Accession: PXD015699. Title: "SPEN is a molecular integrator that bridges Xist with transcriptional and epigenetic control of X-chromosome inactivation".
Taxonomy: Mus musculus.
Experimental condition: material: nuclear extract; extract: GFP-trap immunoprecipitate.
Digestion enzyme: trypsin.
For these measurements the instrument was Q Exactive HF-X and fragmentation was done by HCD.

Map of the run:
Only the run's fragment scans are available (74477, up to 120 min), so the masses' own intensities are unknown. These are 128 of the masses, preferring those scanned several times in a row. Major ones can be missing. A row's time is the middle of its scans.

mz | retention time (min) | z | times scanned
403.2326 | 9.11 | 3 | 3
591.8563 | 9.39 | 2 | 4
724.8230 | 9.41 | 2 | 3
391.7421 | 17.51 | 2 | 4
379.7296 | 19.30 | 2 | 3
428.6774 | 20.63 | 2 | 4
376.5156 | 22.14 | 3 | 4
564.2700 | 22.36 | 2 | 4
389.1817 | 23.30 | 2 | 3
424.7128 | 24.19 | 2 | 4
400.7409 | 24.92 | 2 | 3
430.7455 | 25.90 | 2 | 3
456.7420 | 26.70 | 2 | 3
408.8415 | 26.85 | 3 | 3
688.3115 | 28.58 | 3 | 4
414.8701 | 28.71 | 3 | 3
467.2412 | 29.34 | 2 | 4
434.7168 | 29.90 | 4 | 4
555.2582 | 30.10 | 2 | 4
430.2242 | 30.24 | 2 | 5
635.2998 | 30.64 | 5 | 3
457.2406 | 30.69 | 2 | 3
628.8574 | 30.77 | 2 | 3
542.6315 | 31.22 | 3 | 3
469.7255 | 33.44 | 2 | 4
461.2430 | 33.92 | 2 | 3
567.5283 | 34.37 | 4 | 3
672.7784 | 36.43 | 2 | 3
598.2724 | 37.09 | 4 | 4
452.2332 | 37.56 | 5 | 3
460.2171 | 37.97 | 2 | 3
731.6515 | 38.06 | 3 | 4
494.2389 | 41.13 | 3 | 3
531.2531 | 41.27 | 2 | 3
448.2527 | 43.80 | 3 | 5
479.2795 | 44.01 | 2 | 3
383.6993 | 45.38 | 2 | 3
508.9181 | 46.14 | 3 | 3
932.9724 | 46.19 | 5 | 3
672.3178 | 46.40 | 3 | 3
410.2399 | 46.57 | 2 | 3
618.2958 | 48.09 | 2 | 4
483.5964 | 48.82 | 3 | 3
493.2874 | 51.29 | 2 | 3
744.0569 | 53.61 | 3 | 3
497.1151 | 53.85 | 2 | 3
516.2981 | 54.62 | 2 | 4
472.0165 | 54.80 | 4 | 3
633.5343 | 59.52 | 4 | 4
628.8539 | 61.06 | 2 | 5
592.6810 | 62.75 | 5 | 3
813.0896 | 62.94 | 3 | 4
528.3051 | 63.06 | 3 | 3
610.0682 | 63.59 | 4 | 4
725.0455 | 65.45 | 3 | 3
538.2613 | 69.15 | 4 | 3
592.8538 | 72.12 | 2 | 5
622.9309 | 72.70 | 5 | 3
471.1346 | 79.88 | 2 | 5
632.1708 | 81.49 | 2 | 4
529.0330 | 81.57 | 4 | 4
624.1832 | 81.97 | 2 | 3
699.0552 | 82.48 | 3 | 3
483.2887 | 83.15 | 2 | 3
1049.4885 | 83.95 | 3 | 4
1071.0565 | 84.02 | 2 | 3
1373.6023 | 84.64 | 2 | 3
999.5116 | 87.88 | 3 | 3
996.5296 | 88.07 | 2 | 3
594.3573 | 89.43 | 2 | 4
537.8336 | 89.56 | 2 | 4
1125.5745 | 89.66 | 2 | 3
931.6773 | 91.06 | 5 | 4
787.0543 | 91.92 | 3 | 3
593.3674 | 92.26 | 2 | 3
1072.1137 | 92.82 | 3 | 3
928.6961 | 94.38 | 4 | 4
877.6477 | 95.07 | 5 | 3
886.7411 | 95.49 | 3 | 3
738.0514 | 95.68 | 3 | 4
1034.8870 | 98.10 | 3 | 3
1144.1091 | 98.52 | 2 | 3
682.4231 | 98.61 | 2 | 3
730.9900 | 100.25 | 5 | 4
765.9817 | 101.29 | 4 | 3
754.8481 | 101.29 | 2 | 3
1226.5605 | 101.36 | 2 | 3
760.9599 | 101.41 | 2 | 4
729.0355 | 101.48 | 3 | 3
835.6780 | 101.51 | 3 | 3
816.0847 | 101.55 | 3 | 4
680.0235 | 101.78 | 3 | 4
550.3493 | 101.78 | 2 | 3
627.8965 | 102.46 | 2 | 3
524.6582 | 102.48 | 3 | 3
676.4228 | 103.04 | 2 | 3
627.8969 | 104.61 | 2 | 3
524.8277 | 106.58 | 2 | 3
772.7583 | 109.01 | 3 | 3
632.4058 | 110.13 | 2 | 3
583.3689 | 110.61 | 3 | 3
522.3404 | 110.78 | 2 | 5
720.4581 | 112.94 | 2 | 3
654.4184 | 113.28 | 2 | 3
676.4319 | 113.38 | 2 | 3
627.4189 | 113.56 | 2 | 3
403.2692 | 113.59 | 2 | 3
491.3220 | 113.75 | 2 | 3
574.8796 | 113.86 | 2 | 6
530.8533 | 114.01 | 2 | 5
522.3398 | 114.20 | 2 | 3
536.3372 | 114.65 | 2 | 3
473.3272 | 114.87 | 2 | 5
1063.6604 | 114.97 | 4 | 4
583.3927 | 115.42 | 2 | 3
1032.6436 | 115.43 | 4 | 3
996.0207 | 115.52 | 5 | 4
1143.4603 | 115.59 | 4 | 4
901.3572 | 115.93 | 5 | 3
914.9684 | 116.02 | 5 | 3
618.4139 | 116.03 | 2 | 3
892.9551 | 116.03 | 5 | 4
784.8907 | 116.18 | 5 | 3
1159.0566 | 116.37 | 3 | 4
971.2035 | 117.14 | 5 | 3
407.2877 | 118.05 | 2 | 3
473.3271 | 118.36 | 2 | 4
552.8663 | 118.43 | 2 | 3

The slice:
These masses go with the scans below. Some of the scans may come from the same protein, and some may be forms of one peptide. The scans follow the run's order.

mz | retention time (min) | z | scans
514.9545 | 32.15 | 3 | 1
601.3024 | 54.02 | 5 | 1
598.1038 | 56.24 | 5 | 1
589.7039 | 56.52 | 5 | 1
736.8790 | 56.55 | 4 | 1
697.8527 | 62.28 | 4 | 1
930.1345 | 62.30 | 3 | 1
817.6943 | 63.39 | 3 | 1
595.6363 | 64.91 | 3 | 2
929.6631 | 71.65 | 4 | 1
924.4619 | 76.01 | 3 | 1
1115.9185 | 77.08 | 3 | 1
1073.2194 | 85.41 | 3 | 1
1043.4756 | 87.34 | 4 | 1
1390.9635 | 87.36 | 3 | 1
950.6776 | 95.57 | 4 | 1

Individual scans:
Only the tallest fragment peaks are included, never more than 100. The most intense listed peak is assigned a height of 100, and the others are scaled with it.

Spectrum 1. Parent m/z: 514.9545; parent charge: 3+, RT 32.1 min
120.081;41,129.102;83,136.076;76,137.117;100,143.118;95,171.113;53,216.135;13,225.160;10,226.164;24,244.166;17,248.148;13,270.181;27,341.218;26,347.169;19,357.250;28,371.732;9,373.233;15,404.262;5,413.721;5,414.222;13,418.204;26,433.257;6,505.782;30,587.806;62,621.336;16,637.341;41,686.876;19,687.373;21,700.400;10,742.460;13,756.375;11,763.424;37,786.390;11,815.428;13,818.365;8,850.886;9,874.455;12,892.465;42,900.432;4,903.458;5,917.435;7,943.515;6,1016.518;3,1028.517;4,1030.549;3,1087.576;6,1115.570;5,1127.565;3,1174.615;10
Possible peptides:
  GLVVSGSKDSQQPIK, 98%
Interpreted peaks:
ion	m/z
y1-H2O	129.102
a2	143.118
b2	171.113
b3	270.181
y3	357.250
b9-NH3²⁺	413.721
y11²⁺	587.806
y12²⁺	637.341
y13²⁺	686.876
y13²⁺ M+1	687.373
y6	700.400
y7	815.428
y8	943.515
y9	1030.549
y10	1087.576
y11	1174.615

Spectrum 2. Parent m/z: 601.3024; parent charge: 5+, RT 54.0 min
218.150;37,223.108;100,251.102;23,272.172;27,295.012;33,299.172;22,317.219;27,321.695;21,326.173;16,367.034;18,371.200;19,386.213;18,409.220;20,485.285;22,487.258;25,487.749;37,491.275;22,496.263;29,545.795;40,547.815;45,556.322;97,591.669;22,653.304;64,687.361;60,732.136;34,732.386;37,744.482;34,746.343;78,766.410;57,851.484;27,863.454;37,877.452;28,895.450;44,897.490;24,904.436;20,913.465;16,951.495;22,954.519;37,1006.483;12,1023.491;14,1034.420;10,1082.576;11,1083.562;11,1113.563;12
Possible peptides:
  GM(ox)QGPPHPHGIQGGPASQGIQGPLMGLNPR, 90%
Interpreted peaks:
ion	m/z
y2	272.172
internal GIQ	299.172
y3	386.213
y5	556.322
y6	687.361
y8	897.490
y9	954.519
y10	1082.576
Probable co-eluting peptide: SPNFMAEQEYNATVAK (3+, m/z 600.61): y2 218.150, y3 317.219, y7 766.410, y8 895.450, b9 1034.420

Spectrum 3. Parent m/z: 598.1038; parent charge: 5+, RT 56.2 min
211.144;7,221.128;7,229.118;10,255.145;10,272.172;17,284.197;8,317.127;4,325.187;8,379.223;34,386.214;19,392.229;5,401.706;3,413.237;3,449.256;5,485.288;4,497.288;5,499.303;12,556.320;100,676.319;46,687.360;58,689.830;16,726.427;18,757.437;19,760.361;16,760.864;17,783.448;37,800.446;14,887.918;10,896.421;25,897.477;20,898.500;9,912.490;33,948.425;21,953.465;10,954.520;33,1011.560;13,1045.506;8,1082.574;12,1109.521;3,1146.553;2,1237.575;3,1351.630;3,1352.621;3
Against scan 2, this peptide measures about 15.99 Da lighter. The peaks in common include that scan's y2, y3, y5, y6, y9 and y10.
Possible peptides:
  GMQGPPHPHGIQGGPASQGIQGPLMGLNPR, 99%
Interpreted peaks:
ion	m/z
internal PL	211.144
y2-NH3	255.145
y2	272.172
b3	317.127
internal LNP	325.187
y3	386.214
y8²⁺	449.256
y4	499.303
y5	556.320
b14²⁺	676.319
y6	687.360
b16²⁺	760.361
b16²⁺ M+1	760.864
y7	800.446
b19-NH3²⁺	887.918
b19²⁺	896.421
y9	954.520
b22²⁺	1045.506
y10	1082.574
b11	1109.521
b12	1237.575
b14	1351.630

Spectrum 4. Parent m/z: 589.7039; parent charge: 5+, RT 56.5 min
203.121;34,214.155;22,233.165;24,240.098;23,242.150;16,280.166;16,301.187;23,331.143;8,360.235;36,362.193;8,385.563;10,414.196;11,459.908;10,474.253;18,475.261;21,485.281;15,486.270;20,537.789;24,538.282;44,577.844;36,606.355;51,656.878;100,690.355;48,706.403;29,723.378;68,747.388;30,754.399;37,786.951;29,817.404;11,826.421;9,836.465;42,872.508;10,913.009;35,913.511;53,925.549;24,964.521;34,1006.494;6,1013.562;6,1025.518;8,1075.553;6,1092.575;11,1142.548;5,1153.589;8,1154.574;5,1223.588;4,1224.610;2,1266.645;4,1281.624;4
Possible peptides:
  QLFYKRPDFAQQQAMQQLTFDGKR, 90%
Interpreted peaks:
ion	m/z
a2	214.155
b2	242.150
internal QAM	331.143
y3	360.235
y6²⁺	362.193
y8-NH3²⁺	474.253
y4	475.261
y9-H2O²⁺	537.789
y9-NH3²⁺	538.282
y6	723.378
b13-NH3²⁺	817.404
y8	964.521
y17²⁺	1006.494
y9-NH3	1075.553
y9	1092.575

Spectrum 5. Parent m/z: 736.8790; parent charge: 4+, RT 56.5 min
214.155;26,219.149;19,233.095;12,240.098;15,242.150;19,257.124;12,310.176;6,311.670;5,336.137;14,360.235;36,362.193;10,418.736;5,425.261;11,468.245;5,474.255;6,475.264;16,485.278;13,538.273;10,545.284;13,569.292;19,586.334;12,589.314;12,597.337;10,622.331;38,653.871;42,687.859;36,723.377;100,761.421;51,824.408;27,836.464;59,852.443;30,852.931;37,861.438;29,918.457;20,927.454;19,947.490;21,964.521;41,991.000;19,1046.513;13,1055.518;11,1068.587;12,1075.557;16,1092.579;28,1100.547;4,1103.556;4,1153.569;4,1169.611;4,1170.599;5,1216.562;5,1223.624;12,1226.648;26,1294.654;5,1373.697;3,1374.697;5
The same neutral mass as scan 4, in a different charge state and at about the same time. Recurring here: scan 4's b2, y3, y4, y6, y6²⁺, y8 and y9.
Possible peptides:
  QLFYKRPDFAQQQAMQQLTFDGKR, 90%
Interpreted peaks:
ion	m/z
a2	214.155
b2	242.150
internal QQ	257.124
y5²⁺	311.670
y3	360.235
y6²⁺	362.193
b6²⁺	418.736
y8-NH3²⁺	474.255
y4	475.264
y9-NH3²⁺	538.273
b9-H2O²⁺	589.314
y5	622.331
y6	723.377
b14-H2O²⁺	852.443
b14-NH3²⁺	852.931
b14²⁺	861.438
b15-NH3²⁺	918.457
y8-NH3	947.490
y8	964.521
b16²⁺	991.000
b17-NH3²⁺	1046.513
y9-NH3	1075.557
y9	1092.579
b19-NH3²⁺	1153.569
y10	1223.624
y11	1294.654

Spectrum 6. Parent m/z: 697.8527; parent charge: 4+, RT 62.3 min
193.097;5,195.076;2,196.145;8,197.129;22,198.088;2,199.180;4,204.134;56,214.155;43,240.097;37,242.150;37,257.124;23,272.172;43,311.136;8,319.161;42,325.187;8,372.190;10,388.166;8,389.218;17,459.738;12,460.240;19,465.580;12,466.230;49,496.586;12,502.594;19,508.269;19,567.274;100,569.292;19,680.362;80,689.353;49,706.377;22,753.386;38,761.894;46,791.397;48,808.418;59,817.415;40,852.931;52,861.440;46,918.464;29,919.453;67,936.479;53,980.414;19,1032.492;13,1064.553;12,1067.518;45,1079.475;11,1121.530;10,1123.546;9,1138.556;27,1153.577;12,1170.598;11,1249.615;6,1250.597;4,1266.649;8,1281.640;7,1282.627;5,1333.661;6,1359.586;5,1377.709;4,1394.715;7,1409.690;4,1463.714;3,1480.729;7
Compared with scan 4, this peptide measures about 156.10 Da lighter. Recurring here: scan 4's b2. Moved by the same mass: that scan's y3 to 204.134 (y2 here), y4 to 319.161 (y3 here), y6 to 567.274 (y5 here), y8 to 808.418 (y7 here), y9 to 936.479 (y8 here).
Possible peptides:
  QLFYKRPDFAQQQAMQQLTFDGK, 99%
Interpreted peaks:
ion	m/z
y2	204.134
a2	214.155
b2	242.150
internal QQ	257.124
y3	319.161
b3-NH3	372.190
internal MQQ	388.166
b3	389.218
y8-H2O²⁺	459.738
b11³⁺	465.580
y4	466.230
b12³⁺	508.269
y5	567.274
y6	680.362
b11-NH3²⁺	689.353
b12-NH3²⁺	753.386
b12²⁺	761.894
y7-NH3	791.397
y7	808.418
b13-NH3²⁺	817.415
b14-NH3²⁺	852.931
b14²⁺	861.440
y8-H2O	918.464
y8-NH3	919.453
y8	936.479
y9	1067.518
y10-NH3	1121.530
y10	1138.556
b19-NH3²⁺	1153.577
b11	1394.715

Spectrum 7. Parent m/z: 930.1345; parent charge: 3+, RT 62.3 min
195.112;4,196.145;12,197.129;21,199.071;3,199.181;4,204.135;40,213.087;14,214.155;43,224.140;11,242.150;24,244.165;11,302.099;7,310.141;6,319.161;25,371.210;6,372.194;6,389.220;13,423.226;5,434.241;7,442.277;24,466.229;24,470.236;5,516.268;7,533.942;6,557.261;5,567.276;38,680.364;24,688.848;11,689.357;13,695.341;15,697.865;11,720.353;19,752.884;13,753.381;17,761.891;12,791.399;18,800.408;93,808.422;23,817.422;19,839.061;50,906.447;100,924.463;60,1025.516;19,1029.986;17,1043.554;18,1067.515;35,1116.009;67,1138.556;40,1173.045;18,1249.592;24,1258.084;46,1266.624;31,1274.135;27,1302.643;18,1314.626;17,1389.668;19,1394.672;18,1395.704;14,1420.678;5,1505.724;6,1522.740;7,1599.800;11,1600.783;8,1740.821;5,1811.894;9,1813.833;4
Same neutral mass as scan 6, at another charge and at about the same time. The peaks in common include scan 6's b12²⁺, y2, y3, y4, y5, y7, y9 and y10.
Possible peptides:
  QLFYKRPDFAQQQAMQQLTFDGK, 99%
Interpreted peaks:
ion	m/z
y2	204.135
internal PD	213.087
a2	214.155
b2-H2O	224.140
b2	242.150
y3	319.161
b3-H2O	371.210
b3-NH3	372.194
b3	389.220
y4	466.229
b8-NH3²⁺	516.268
y5	567.276
b11-H2O²⁺	688.848
b11-NH3²⁺	689.357
b11²⁺	697.865
b12-H2O²⁺	752.884
b12-NH3²⁺	753.381
b12²⁺	761.891
y7-NH3	791.399
y7	808.422
b13-NH3²⁺	817.422
prec-NH3³⁺	924.463
y9	1067.515
y10	1138.556
y11-NH3	1249.592
y11	1266.624
y21²⁺	1274.135
y12	1394.672
y13	1522.740
y15	1740.821

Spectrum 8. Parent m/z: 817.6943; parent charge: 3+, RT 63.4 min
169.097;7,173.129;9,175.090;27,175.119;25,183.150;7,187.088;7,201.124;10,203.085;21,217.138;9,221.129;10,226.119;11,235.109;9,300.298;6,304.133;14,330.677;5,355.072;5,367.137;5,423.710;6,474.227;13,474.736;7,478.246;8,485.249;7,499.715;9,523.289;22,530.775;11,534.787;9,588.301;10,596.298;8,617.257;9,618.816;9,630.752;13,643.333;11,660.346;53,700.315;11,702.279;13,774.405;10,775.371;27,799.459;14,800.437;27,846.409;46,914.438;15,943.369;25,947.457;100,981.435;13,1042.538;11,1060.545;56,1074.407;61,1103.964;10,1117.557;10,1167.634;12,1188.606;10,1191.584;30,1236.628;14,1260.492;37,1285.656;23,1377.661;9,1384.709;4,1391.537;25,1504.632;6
Possible peptides:
  AMTWSHNDMWMLTADHGGYVK, 99%
Interpreted peaks:
ion	m/z
a2	175.090
b2	203.085
b3	304.133
y6²⁺	330.677
internal HND	367.137
y8²⁺	423.710
y9²⁺	474.227
y5	523.289
y10²⁺	530.775
y11²⁺	596.298
b10²⁺	630.752
y6	660.346
y7	775.371
y8	846.409
b8	943.369
y9	947.457
y17²⁺	981.435
y10-H2O	1042.538
y10	1060.545
b9	1074.407
y11	1191.584
b10	1260.492
y12	1377.661
b11	1391.537
b12	1504.632
Probable co-eluting peptide: VVHDYRQGIVPAGLTENELWR (3+, m/z 818.10): y1 175.119, y9 1117.557, b10 1167.634, y10 1188.606, y11 1285.656

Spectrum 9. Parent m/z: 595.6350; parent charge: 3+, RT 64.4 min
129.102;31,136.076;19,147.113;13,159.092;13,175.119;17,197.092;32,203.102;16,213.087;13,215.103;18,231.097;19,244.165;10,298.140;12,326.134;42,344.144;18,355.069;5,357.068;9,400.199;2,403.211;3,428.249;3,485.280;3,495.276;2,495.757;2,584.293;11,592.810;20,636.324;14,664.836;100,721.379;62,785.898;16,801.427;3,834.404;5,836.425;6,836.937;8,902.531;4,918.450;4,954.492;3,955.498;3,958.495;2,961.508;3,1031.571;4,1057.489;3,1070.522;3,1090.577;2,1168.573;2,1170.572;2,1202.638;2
Possible peptides:
  (ac)-ATEIGSPPRFFHMPR, 99%
Interpreted peaks:
ion	m/z
y1	175.119
b2-H2O	197.092
internal TE-CO	203.102
internal TE-H2O	213.087
b2	215.103
internal TE	231.097
b3-H2O	326.134
b3	344.144
y3	403.211
y7²⁺	495.757
y9-NH3²⁺	584.293
y9²⁺	592.810
y10²⁺	636.324
y11²⁺	664.836
y12²⁺	721.379
y13²⁺	785.898
y6	834.404
y14²⁺	836.425
y8-NH3	1070.522

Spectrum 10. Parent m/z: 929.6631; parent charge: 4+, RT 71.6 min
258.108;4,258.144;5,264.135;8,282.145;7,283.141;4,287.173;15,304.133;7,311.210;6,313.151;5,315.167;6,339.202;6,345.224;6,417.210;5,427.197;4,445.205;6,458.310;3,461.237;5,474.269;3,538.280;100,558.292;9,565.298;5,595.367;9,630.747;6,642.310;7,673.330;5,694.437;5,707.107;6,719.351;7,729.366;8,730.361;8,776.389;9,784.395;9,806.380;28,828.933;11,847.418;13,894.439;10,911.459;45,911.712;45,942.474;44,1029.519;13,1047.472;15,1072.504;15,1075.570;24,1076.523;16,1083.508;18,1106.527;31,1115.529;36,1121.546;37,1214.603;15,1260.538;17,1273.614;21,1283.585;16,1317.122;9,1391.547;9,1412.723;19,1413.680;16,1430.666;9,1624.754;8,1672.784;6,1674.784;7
Relative to scan 8, this peptide measures about 1264.56 Da heavier. Shared peaks include that scan's b3, b10²⁺ and b11. Moved by the same mass, divided by the ion's charge: that scan's y9²⁺ to 1106.527 (y19²⁺ here).
Possible peptides:
  AMTWSHNDMWMLTADHGGYVKYWQSNMNNVK, 90%
Interpreted peaks:
ion	m/z
b3	304.133
y4	474.269
b10²⁺	630.747
y16³⁺	642.310
y6	719.351
y7	806.380
y15²⁺	894.439
y18-NH3²⁺	1047.472
y19²⁺	1106.527
y10	1283.585
b11	1391.547

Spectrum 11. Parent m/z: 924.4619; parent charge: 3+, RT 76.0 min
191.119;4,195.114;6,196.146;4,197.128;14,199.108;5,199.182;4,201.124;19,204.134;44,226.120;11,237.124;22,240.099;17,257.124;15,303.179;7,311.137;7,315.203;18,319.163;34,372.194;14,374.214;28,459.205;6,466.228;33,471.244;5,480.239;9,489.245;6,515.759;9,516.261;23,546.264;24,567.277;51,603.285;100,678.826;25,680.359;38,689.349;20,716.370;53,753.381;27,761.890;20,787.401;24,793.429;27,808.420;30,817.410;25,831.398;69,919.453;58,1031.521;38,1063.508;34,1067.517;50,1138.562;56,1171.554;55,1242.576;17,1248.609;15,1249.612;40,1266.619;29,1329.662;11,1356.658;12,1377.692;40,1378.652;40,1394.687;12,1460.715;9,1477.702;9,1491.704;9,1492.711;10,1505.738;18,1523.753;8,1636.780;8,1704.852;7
Against scan 7, this peptide measures about 17.02 Da lighter. Shared peaks include scan 7's y3, y4, y5, y7, y9, y10, y11 and y12. Shifted by that mass, divided by the ion's charge: scan 7's b3 to 372.194, b11²⁺ to 689.349, b12²⁺ to 753.381.
Possible peptides:
  (pyro)-QLFYKRPDFAQQQAMQQLTFDGK, 99%
Interpreted peaks:
ion	m/z
a2	197.128
y2	204.134
internal QQ	257.124
internal FY	311.137
y3	319.163
b3	372.194
internal QQAM	459.205
y4	466.228
b8²⁺	516.261
y5	567.277
y6	680.359
b11²⁺	689.349
b12²⁺	753.381
y7	808.420
b13²⁺	817.410
y8-NH3	919.453
b8	1031.521
y9	1067.517
y10	1138.562
y11-H2O	1248.609
b10	1249.612
y11	1266.619
b11	1377.692
y12	1394.687
b12	1505.738
b14	1704.852

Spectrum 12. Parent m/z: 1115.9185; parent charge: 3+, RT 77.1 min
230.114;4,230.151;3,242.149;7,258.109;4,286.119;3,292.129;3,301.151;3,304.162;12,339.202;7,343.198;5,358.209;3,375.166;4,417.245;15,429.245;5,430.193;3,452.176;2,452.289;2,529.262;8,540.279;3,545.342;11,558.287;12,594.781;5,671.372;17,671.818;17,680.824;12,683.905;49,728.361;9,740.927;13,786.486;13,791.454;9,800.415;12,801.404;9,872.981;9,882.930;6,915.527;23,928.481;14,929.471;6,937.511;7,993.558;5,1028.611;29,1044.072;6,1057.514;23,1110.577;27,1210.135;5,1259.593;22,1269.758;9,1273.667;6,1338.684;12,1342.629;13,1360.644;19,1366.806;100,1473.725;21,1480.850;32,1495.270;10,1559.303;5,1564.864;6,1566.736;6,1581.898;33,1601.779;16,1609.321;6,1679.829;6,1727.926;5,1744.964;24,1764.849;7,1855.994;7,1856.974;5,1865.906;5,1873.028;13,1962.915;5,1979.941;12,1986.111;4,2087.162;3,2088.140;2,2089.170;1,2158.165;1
Possible peptides:
  KTQAEIEQEMATLQYTNPQLLEQLKIER, 99%
Interpreted peaks:
ion	m/z
internal TQ	230.114
b2	230.151
internal LQ	242.149
internal EQ	258.109
internal QY	292.129
internal TQA	301.151
y2	304.162
internal PQL	339.202
internal TLQ	343.198
b3	358.209
y3	417.245
b4	429.245
internal TQAE	430.193
internal PQLL	452.289
b9²⁺	529.262
b5-H2O	540.279
y4	545.342
b5	558.287
b10²⁺	594.781
b6	671.372
b12-H2O²⁺	671.818
b12²⁺	680.824
y11²⁺	683.905
b13-H2O²⁺	728.361
y12²⁺	740.927
y6	786.486
y13²⁺	791.454
b7	800.415
b14²⁺	801.404
y14²⁺	872.981
b15²⁺	882.930
y7	915.527
b8	928.481
y16²⁺	993.558
y8	1028.611
y17²⁺	1044.072
b9	1057.514
b11	1259.593
y10	1269.758
y21²⁺	1273.667
b12-H2O	1342.629
b12	1360.644
y11	1366.806
b13	1473.725
y12	1480.850
y13-NH3	1564.864
y13	1581.898
b14	1601.779
y27²⁺	1609.321
y14-NH3	1727.926
y14	1744.964
b15	1764.849
y15-NH3	1855.994
b16	1865.906
y15	1873.028
b17-NH3	1962.915
b17	1979.941
y16	1986.111
y17	2087.162
y18	2158.165

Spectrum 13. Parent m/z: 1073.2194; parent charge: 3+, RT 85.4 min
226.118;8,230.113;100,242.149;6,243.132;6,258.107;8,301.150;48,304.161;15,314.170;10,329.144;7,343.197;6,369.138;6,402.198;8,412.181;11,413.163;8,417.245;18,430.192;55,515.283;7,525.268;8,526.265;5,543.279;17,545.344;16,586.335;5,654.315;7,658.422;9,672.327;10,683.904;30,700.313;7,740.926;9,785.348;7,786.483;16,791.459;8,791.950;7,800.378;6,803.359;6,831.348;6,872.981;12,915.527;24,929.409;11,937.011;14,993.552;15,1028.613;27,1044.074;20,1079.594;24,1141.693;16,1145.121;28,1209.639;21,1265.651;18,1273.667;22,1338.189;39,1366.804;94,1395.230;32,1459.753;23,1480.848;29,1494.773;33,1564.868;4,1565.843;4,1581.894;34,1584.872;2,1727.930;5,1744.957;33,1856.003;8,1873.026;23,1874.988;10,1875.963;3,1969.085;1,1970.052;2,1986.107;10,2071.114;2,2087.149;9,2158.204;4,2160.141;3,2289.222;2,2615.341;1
Against scan 12, the neutral mass is about 128.10 Da lighter. The peaks in common include that scan's y14²⁺, y15, y16, y16²⁺, y17, y17²⁺, y18 and y21²⁺. Moved by the same mass: scan 12's b3 to 230.113 (b2 here), b4 to 301.150 (b3 here), b5 to 430.192 (b4 here), b6 to 543.279 (b5 here), b7 to 672.327 (b6 here).
Possible peptides:
  TQAEIEQEMATLQYTNPQLLEQLKIER, 99%
Interpreted peaks:
ion	m/z
internal PQ	226.118
b2	230.113
internal LQ	242.149
internal EI	243.132
internal EQ	258.107
b3	301.150
y2	304.161
internal AEI	314.170
internal QAE	329.144
internal TLQ	343.197
a4	402.198
b4-H2O	412.181
b4-NH3	413.163
y3	417.245
b4	430.192
a5	515.283
b5-H2O	525.268
b5	543.279
y4	545.344
b6-H2O	654.315
y5	658.422
b6	672.327
y11²⁺	683.904
y12²⁺	740.926
y6	786.483
y13²⁺	791.459
b7	800.378
y14²⁺	872.981
y7	915.527
b8	929.409
y15²⁺	937.011
y16²⁺	993.552
y8	1028.613
y17²⁺	1044.074
y18²⁺	1079.594
y9	1141.693
y19²⁺	1145.121
y20²⁺	1209.639
y21²⁺	1273.667
y22²⁺	1338.189
y11	1366.804
y12	1480.848
y25²⁺	1494.773
y13-NH3	1564.868
y13	1581.894
y14-NH3	1727.930
y14	1744.957
y15-NH3	1856.003
y15	1873.026
y16-NH3	1969.085
y16	1986.107
y17	2087.149
y18	2158.204
y19	2289.222

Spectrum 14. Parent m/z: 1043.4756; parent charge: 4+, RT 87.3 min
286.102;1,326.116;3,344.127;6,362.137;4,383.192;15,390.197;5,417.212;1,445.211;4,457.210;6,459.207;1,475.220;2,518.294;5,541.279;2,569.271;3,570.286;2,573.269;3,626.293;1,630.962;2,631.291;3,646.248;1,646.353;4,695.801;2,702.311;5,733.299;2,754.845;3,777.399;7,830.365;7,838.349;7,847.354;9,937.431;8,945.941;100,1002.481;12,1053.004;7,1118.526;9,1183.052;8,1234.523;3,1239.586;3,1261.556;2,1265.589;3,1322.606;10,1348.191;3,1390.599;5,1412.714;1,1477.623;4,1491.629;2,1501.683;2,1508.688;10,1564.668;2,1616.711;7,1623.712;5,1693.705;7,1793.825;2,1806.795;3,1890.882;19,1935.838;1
Possible peptides:
  LAMEQEQMGKDESSEIEMTIPGLDWGMEEVMQKDQK, 99%
Interpreted peaks:
ion	m/z
internal EMT-H2O	344.127
internal EMT	362.137
internal PGLD	383.192
y3	390.197
b4	445.211
internal SEIE	459.207
internal IEMT	475.220
y4	518.294
internal PGLDW	569.271
b5	573.269
internal PGLDWG	626.293
y16³⁺	630.962
b11²⁺	631.291
y5	646.353
b12²⁺	695.801
b6	702.311
y12²⁺	754.845
y6	777.399
b7	830.365
b15-H2O²⁺	838.349
b15²⁺	847.354
y16-NH3²⁺	937.431
y16²⁺	945.941
y17²⁺	1002.481
y18²⁺	1053.004
y19²⁺	1118.526
y20²⁺	1183.052
y21²⁺	1239.586
b11	1261.556
y10	1265.589
y11	1322.606
b12	1390.599
b13	1477.623
y12	1508.688
b14	1564.668
y13	1623.712
b15	1693.705
y15	1793.825
b16	1806.795
y16	1890.882
b17	1935.838

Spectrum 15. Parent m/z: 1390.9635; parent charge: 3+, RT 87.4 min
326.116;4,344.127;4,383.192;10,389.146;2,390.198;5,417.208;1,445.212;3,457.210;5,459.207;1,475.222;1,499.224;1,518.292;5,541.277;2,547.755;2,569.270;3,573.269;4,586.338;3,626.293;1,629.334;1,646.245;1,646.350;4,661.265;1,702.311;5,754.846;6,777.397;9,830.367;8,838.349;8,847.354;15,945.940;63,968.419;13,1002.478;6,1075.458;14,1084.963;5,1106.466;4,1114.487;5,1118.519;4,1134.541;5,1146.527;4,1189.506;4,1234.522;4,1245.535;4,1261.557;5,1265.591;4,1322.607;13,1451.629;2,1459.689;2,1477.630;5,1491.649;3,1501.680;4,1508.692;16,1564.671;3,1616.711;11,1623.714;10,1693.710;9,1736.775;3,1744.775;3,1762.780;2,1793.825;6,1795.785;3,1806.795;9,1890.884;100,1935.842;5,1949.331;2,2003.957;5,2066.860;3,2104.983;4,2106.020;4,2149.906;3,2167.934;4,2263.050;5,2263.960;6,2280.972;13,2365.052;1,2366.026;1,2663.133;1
The same neutral mass as scan 14, at another charge and at about the same time. Shared peaks include that scan's y12, y12²⁺, y13, y15, y16, y16²⁺, y17²⁺ and y19²⁺.
Possible peptides:
  LAMEQEQMGKDESSEIEMTIPGLDWGMEEVMQKDQK, 99%
Interpreted peaks:
ion	m/z
internal PGLD	383.192
internal MEQ	389.146
y3	390.198
b4	445.212
internal SEIE	459.207
internal IEMT	475.222
y4	518.292
internal PGLDW	569.270
b5	573.269
internal PGLDWG	626.293
y5-NH3	629.334
y5	646.350
b6	702.311
y12²⁺	754.846
y6	777.397
b7	830.367
b15-H2O²⁺	838.349
b15²⁺	847.354
y16²⁺	945.940
b17²⁺	968.419
y17²⁺	1002.478
b19-H2O²⁺	1075.458
y19²⁺	1118.519
y9	1134.541
b10	1146.527
b11	1261.557
y10	1265.591
y11	1322.607
b13	1477.630
y12-NH3	1491.649
y12	1508.692
b14	1564.671
y13	1623.714
b15	1693.710
y14	1736.775
y15	1793.825
b16	1806.795
y16	1890.884
b17	1935.842
y17	2003.957
b18	2066.860
y18	2104.983
b19-H2O	2149.906
b19	2167.934
b20-NH3	2263.960
b20	2280.972
y20	2365.052

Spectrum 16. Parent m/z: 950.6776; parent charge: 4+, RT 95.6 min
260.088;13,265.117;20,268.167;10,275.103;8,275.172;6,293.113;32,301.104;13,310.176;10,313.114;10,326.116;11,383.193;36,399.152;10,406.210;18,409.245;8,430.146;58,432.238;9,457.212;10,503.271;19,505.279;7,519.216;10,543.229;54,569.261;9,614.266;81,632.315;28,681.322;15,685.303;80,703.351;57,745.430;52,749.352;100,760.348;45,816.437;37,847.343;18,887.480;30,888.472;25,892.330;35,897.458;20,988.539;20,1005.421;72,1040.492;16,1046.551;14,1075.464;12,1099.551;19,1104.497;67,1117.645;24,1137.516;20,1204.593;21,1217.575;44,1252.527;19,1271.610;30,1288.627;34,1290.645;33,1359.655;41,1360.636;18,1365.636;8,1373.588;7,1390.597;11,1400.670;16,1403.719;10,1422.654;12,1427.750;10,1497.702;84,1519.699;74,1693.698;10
Compared with scan 15, the neutral mass is about 371.19 Da lighter. The peaks in common include scan 15's b15 and b15²⁺. Shifted by that mass, divided by the ion's charge: that scan's y6 to 406.210 (y3 here), y12 to 1137.516 (y9 here), y12²⁺ to 569.261 (y9²⁺ here), y13 to 1252.527 (y10 here), y15 to 1422.654 (y12 here).
Possible peptides:
  LAMEQEQMGKDESSEIEMTIPGLDWGMEEVMQK, 90%
Interpreted peaks:
ion	m/z
y2	275.172
y3	406.210
y4	505.279
y9²⁺	569.261
y13²⁺	760.348
b15²⁺	847.343
b19-H2O²⁺	1075.464
y9	1137.516
y10	1252.527
y11	1365.636
b12-NH3	1373.588
b12	1390.597
y12	1422.654
y13	1519.699
b15	1693.698

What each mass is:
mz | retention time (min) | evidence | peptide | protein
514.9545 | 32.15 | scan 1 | GLVVSGSKDSQQPIK | Wdr33
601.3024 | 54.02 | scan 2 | GM(ox)QGPPHPHGIQGGPASQGIQGPLMGLNPR | Wdr33
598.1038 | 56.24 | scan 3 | GMQGPPHPHGIQGGPASQGIQGPLMGLNPR | Wdr33
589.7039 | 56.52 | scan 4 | QLFYKRPDFAQQQAMQQLTFDGKR | Wdr33
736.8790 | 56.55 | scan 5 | QLFYKRPDFAQQQAMQQLTFDGKR | Wdr33
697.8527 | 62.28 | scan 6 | QLFYKRPDFAQQQAMQQLTFDGK | Wdr33
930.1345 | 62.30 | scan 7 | QLFYKRPDFAQQQAMQQLTFDGK | Wdr33
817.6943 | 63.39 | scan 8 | AMTWSHNDMWMLTADHGGYVK | Wdr33
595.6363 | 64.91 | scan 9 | (ac)-ATEIGSPPRFFHMPR | Wdr33
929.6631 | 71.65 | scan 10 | AMTWSHNDMWMLTADHGGYVKYWQSNMNNVK | Wdr33
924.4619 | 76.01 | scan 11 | (pyro)-QLFYKRPDFAQQQAMQQLTFDGK | Wdr33
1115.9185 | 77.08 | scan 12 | KTQAEIEQEMATLQYTNPQLLEQLKIER | Wdr33
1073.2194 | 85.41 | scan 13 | TQAEIEQEMATLQYTNPQLLEQLKIER | Wdr33
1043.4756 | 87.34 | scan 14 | LAMEQEQMGKDESSEIEMTIPGLDWGMEEVMQKDQK | Wdr33
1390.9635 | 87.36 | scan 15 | LAMEQEQMGKDESSEIEMTIPGLDWGMEEVMQKDQK | Wdr33
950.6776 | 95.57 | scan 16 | LAMEQEQMGKDESSEIEMTIPGLDWGMEEVMQK | Wdr33

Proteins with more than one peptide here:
- Scans 1, 2, 3, 4, 5, 6, 7, 8, 9, 10, 11, 12, 13, 14, 15 and 16: 11 peptides of pre-mRNA 3' end processing protein WDR33 (Wdr33, Q8K4P0). These scans cover residues 2-16, 24-47, 166-196, 257-271, 452-487, 536-563 and 747-776 of its 1330 residues.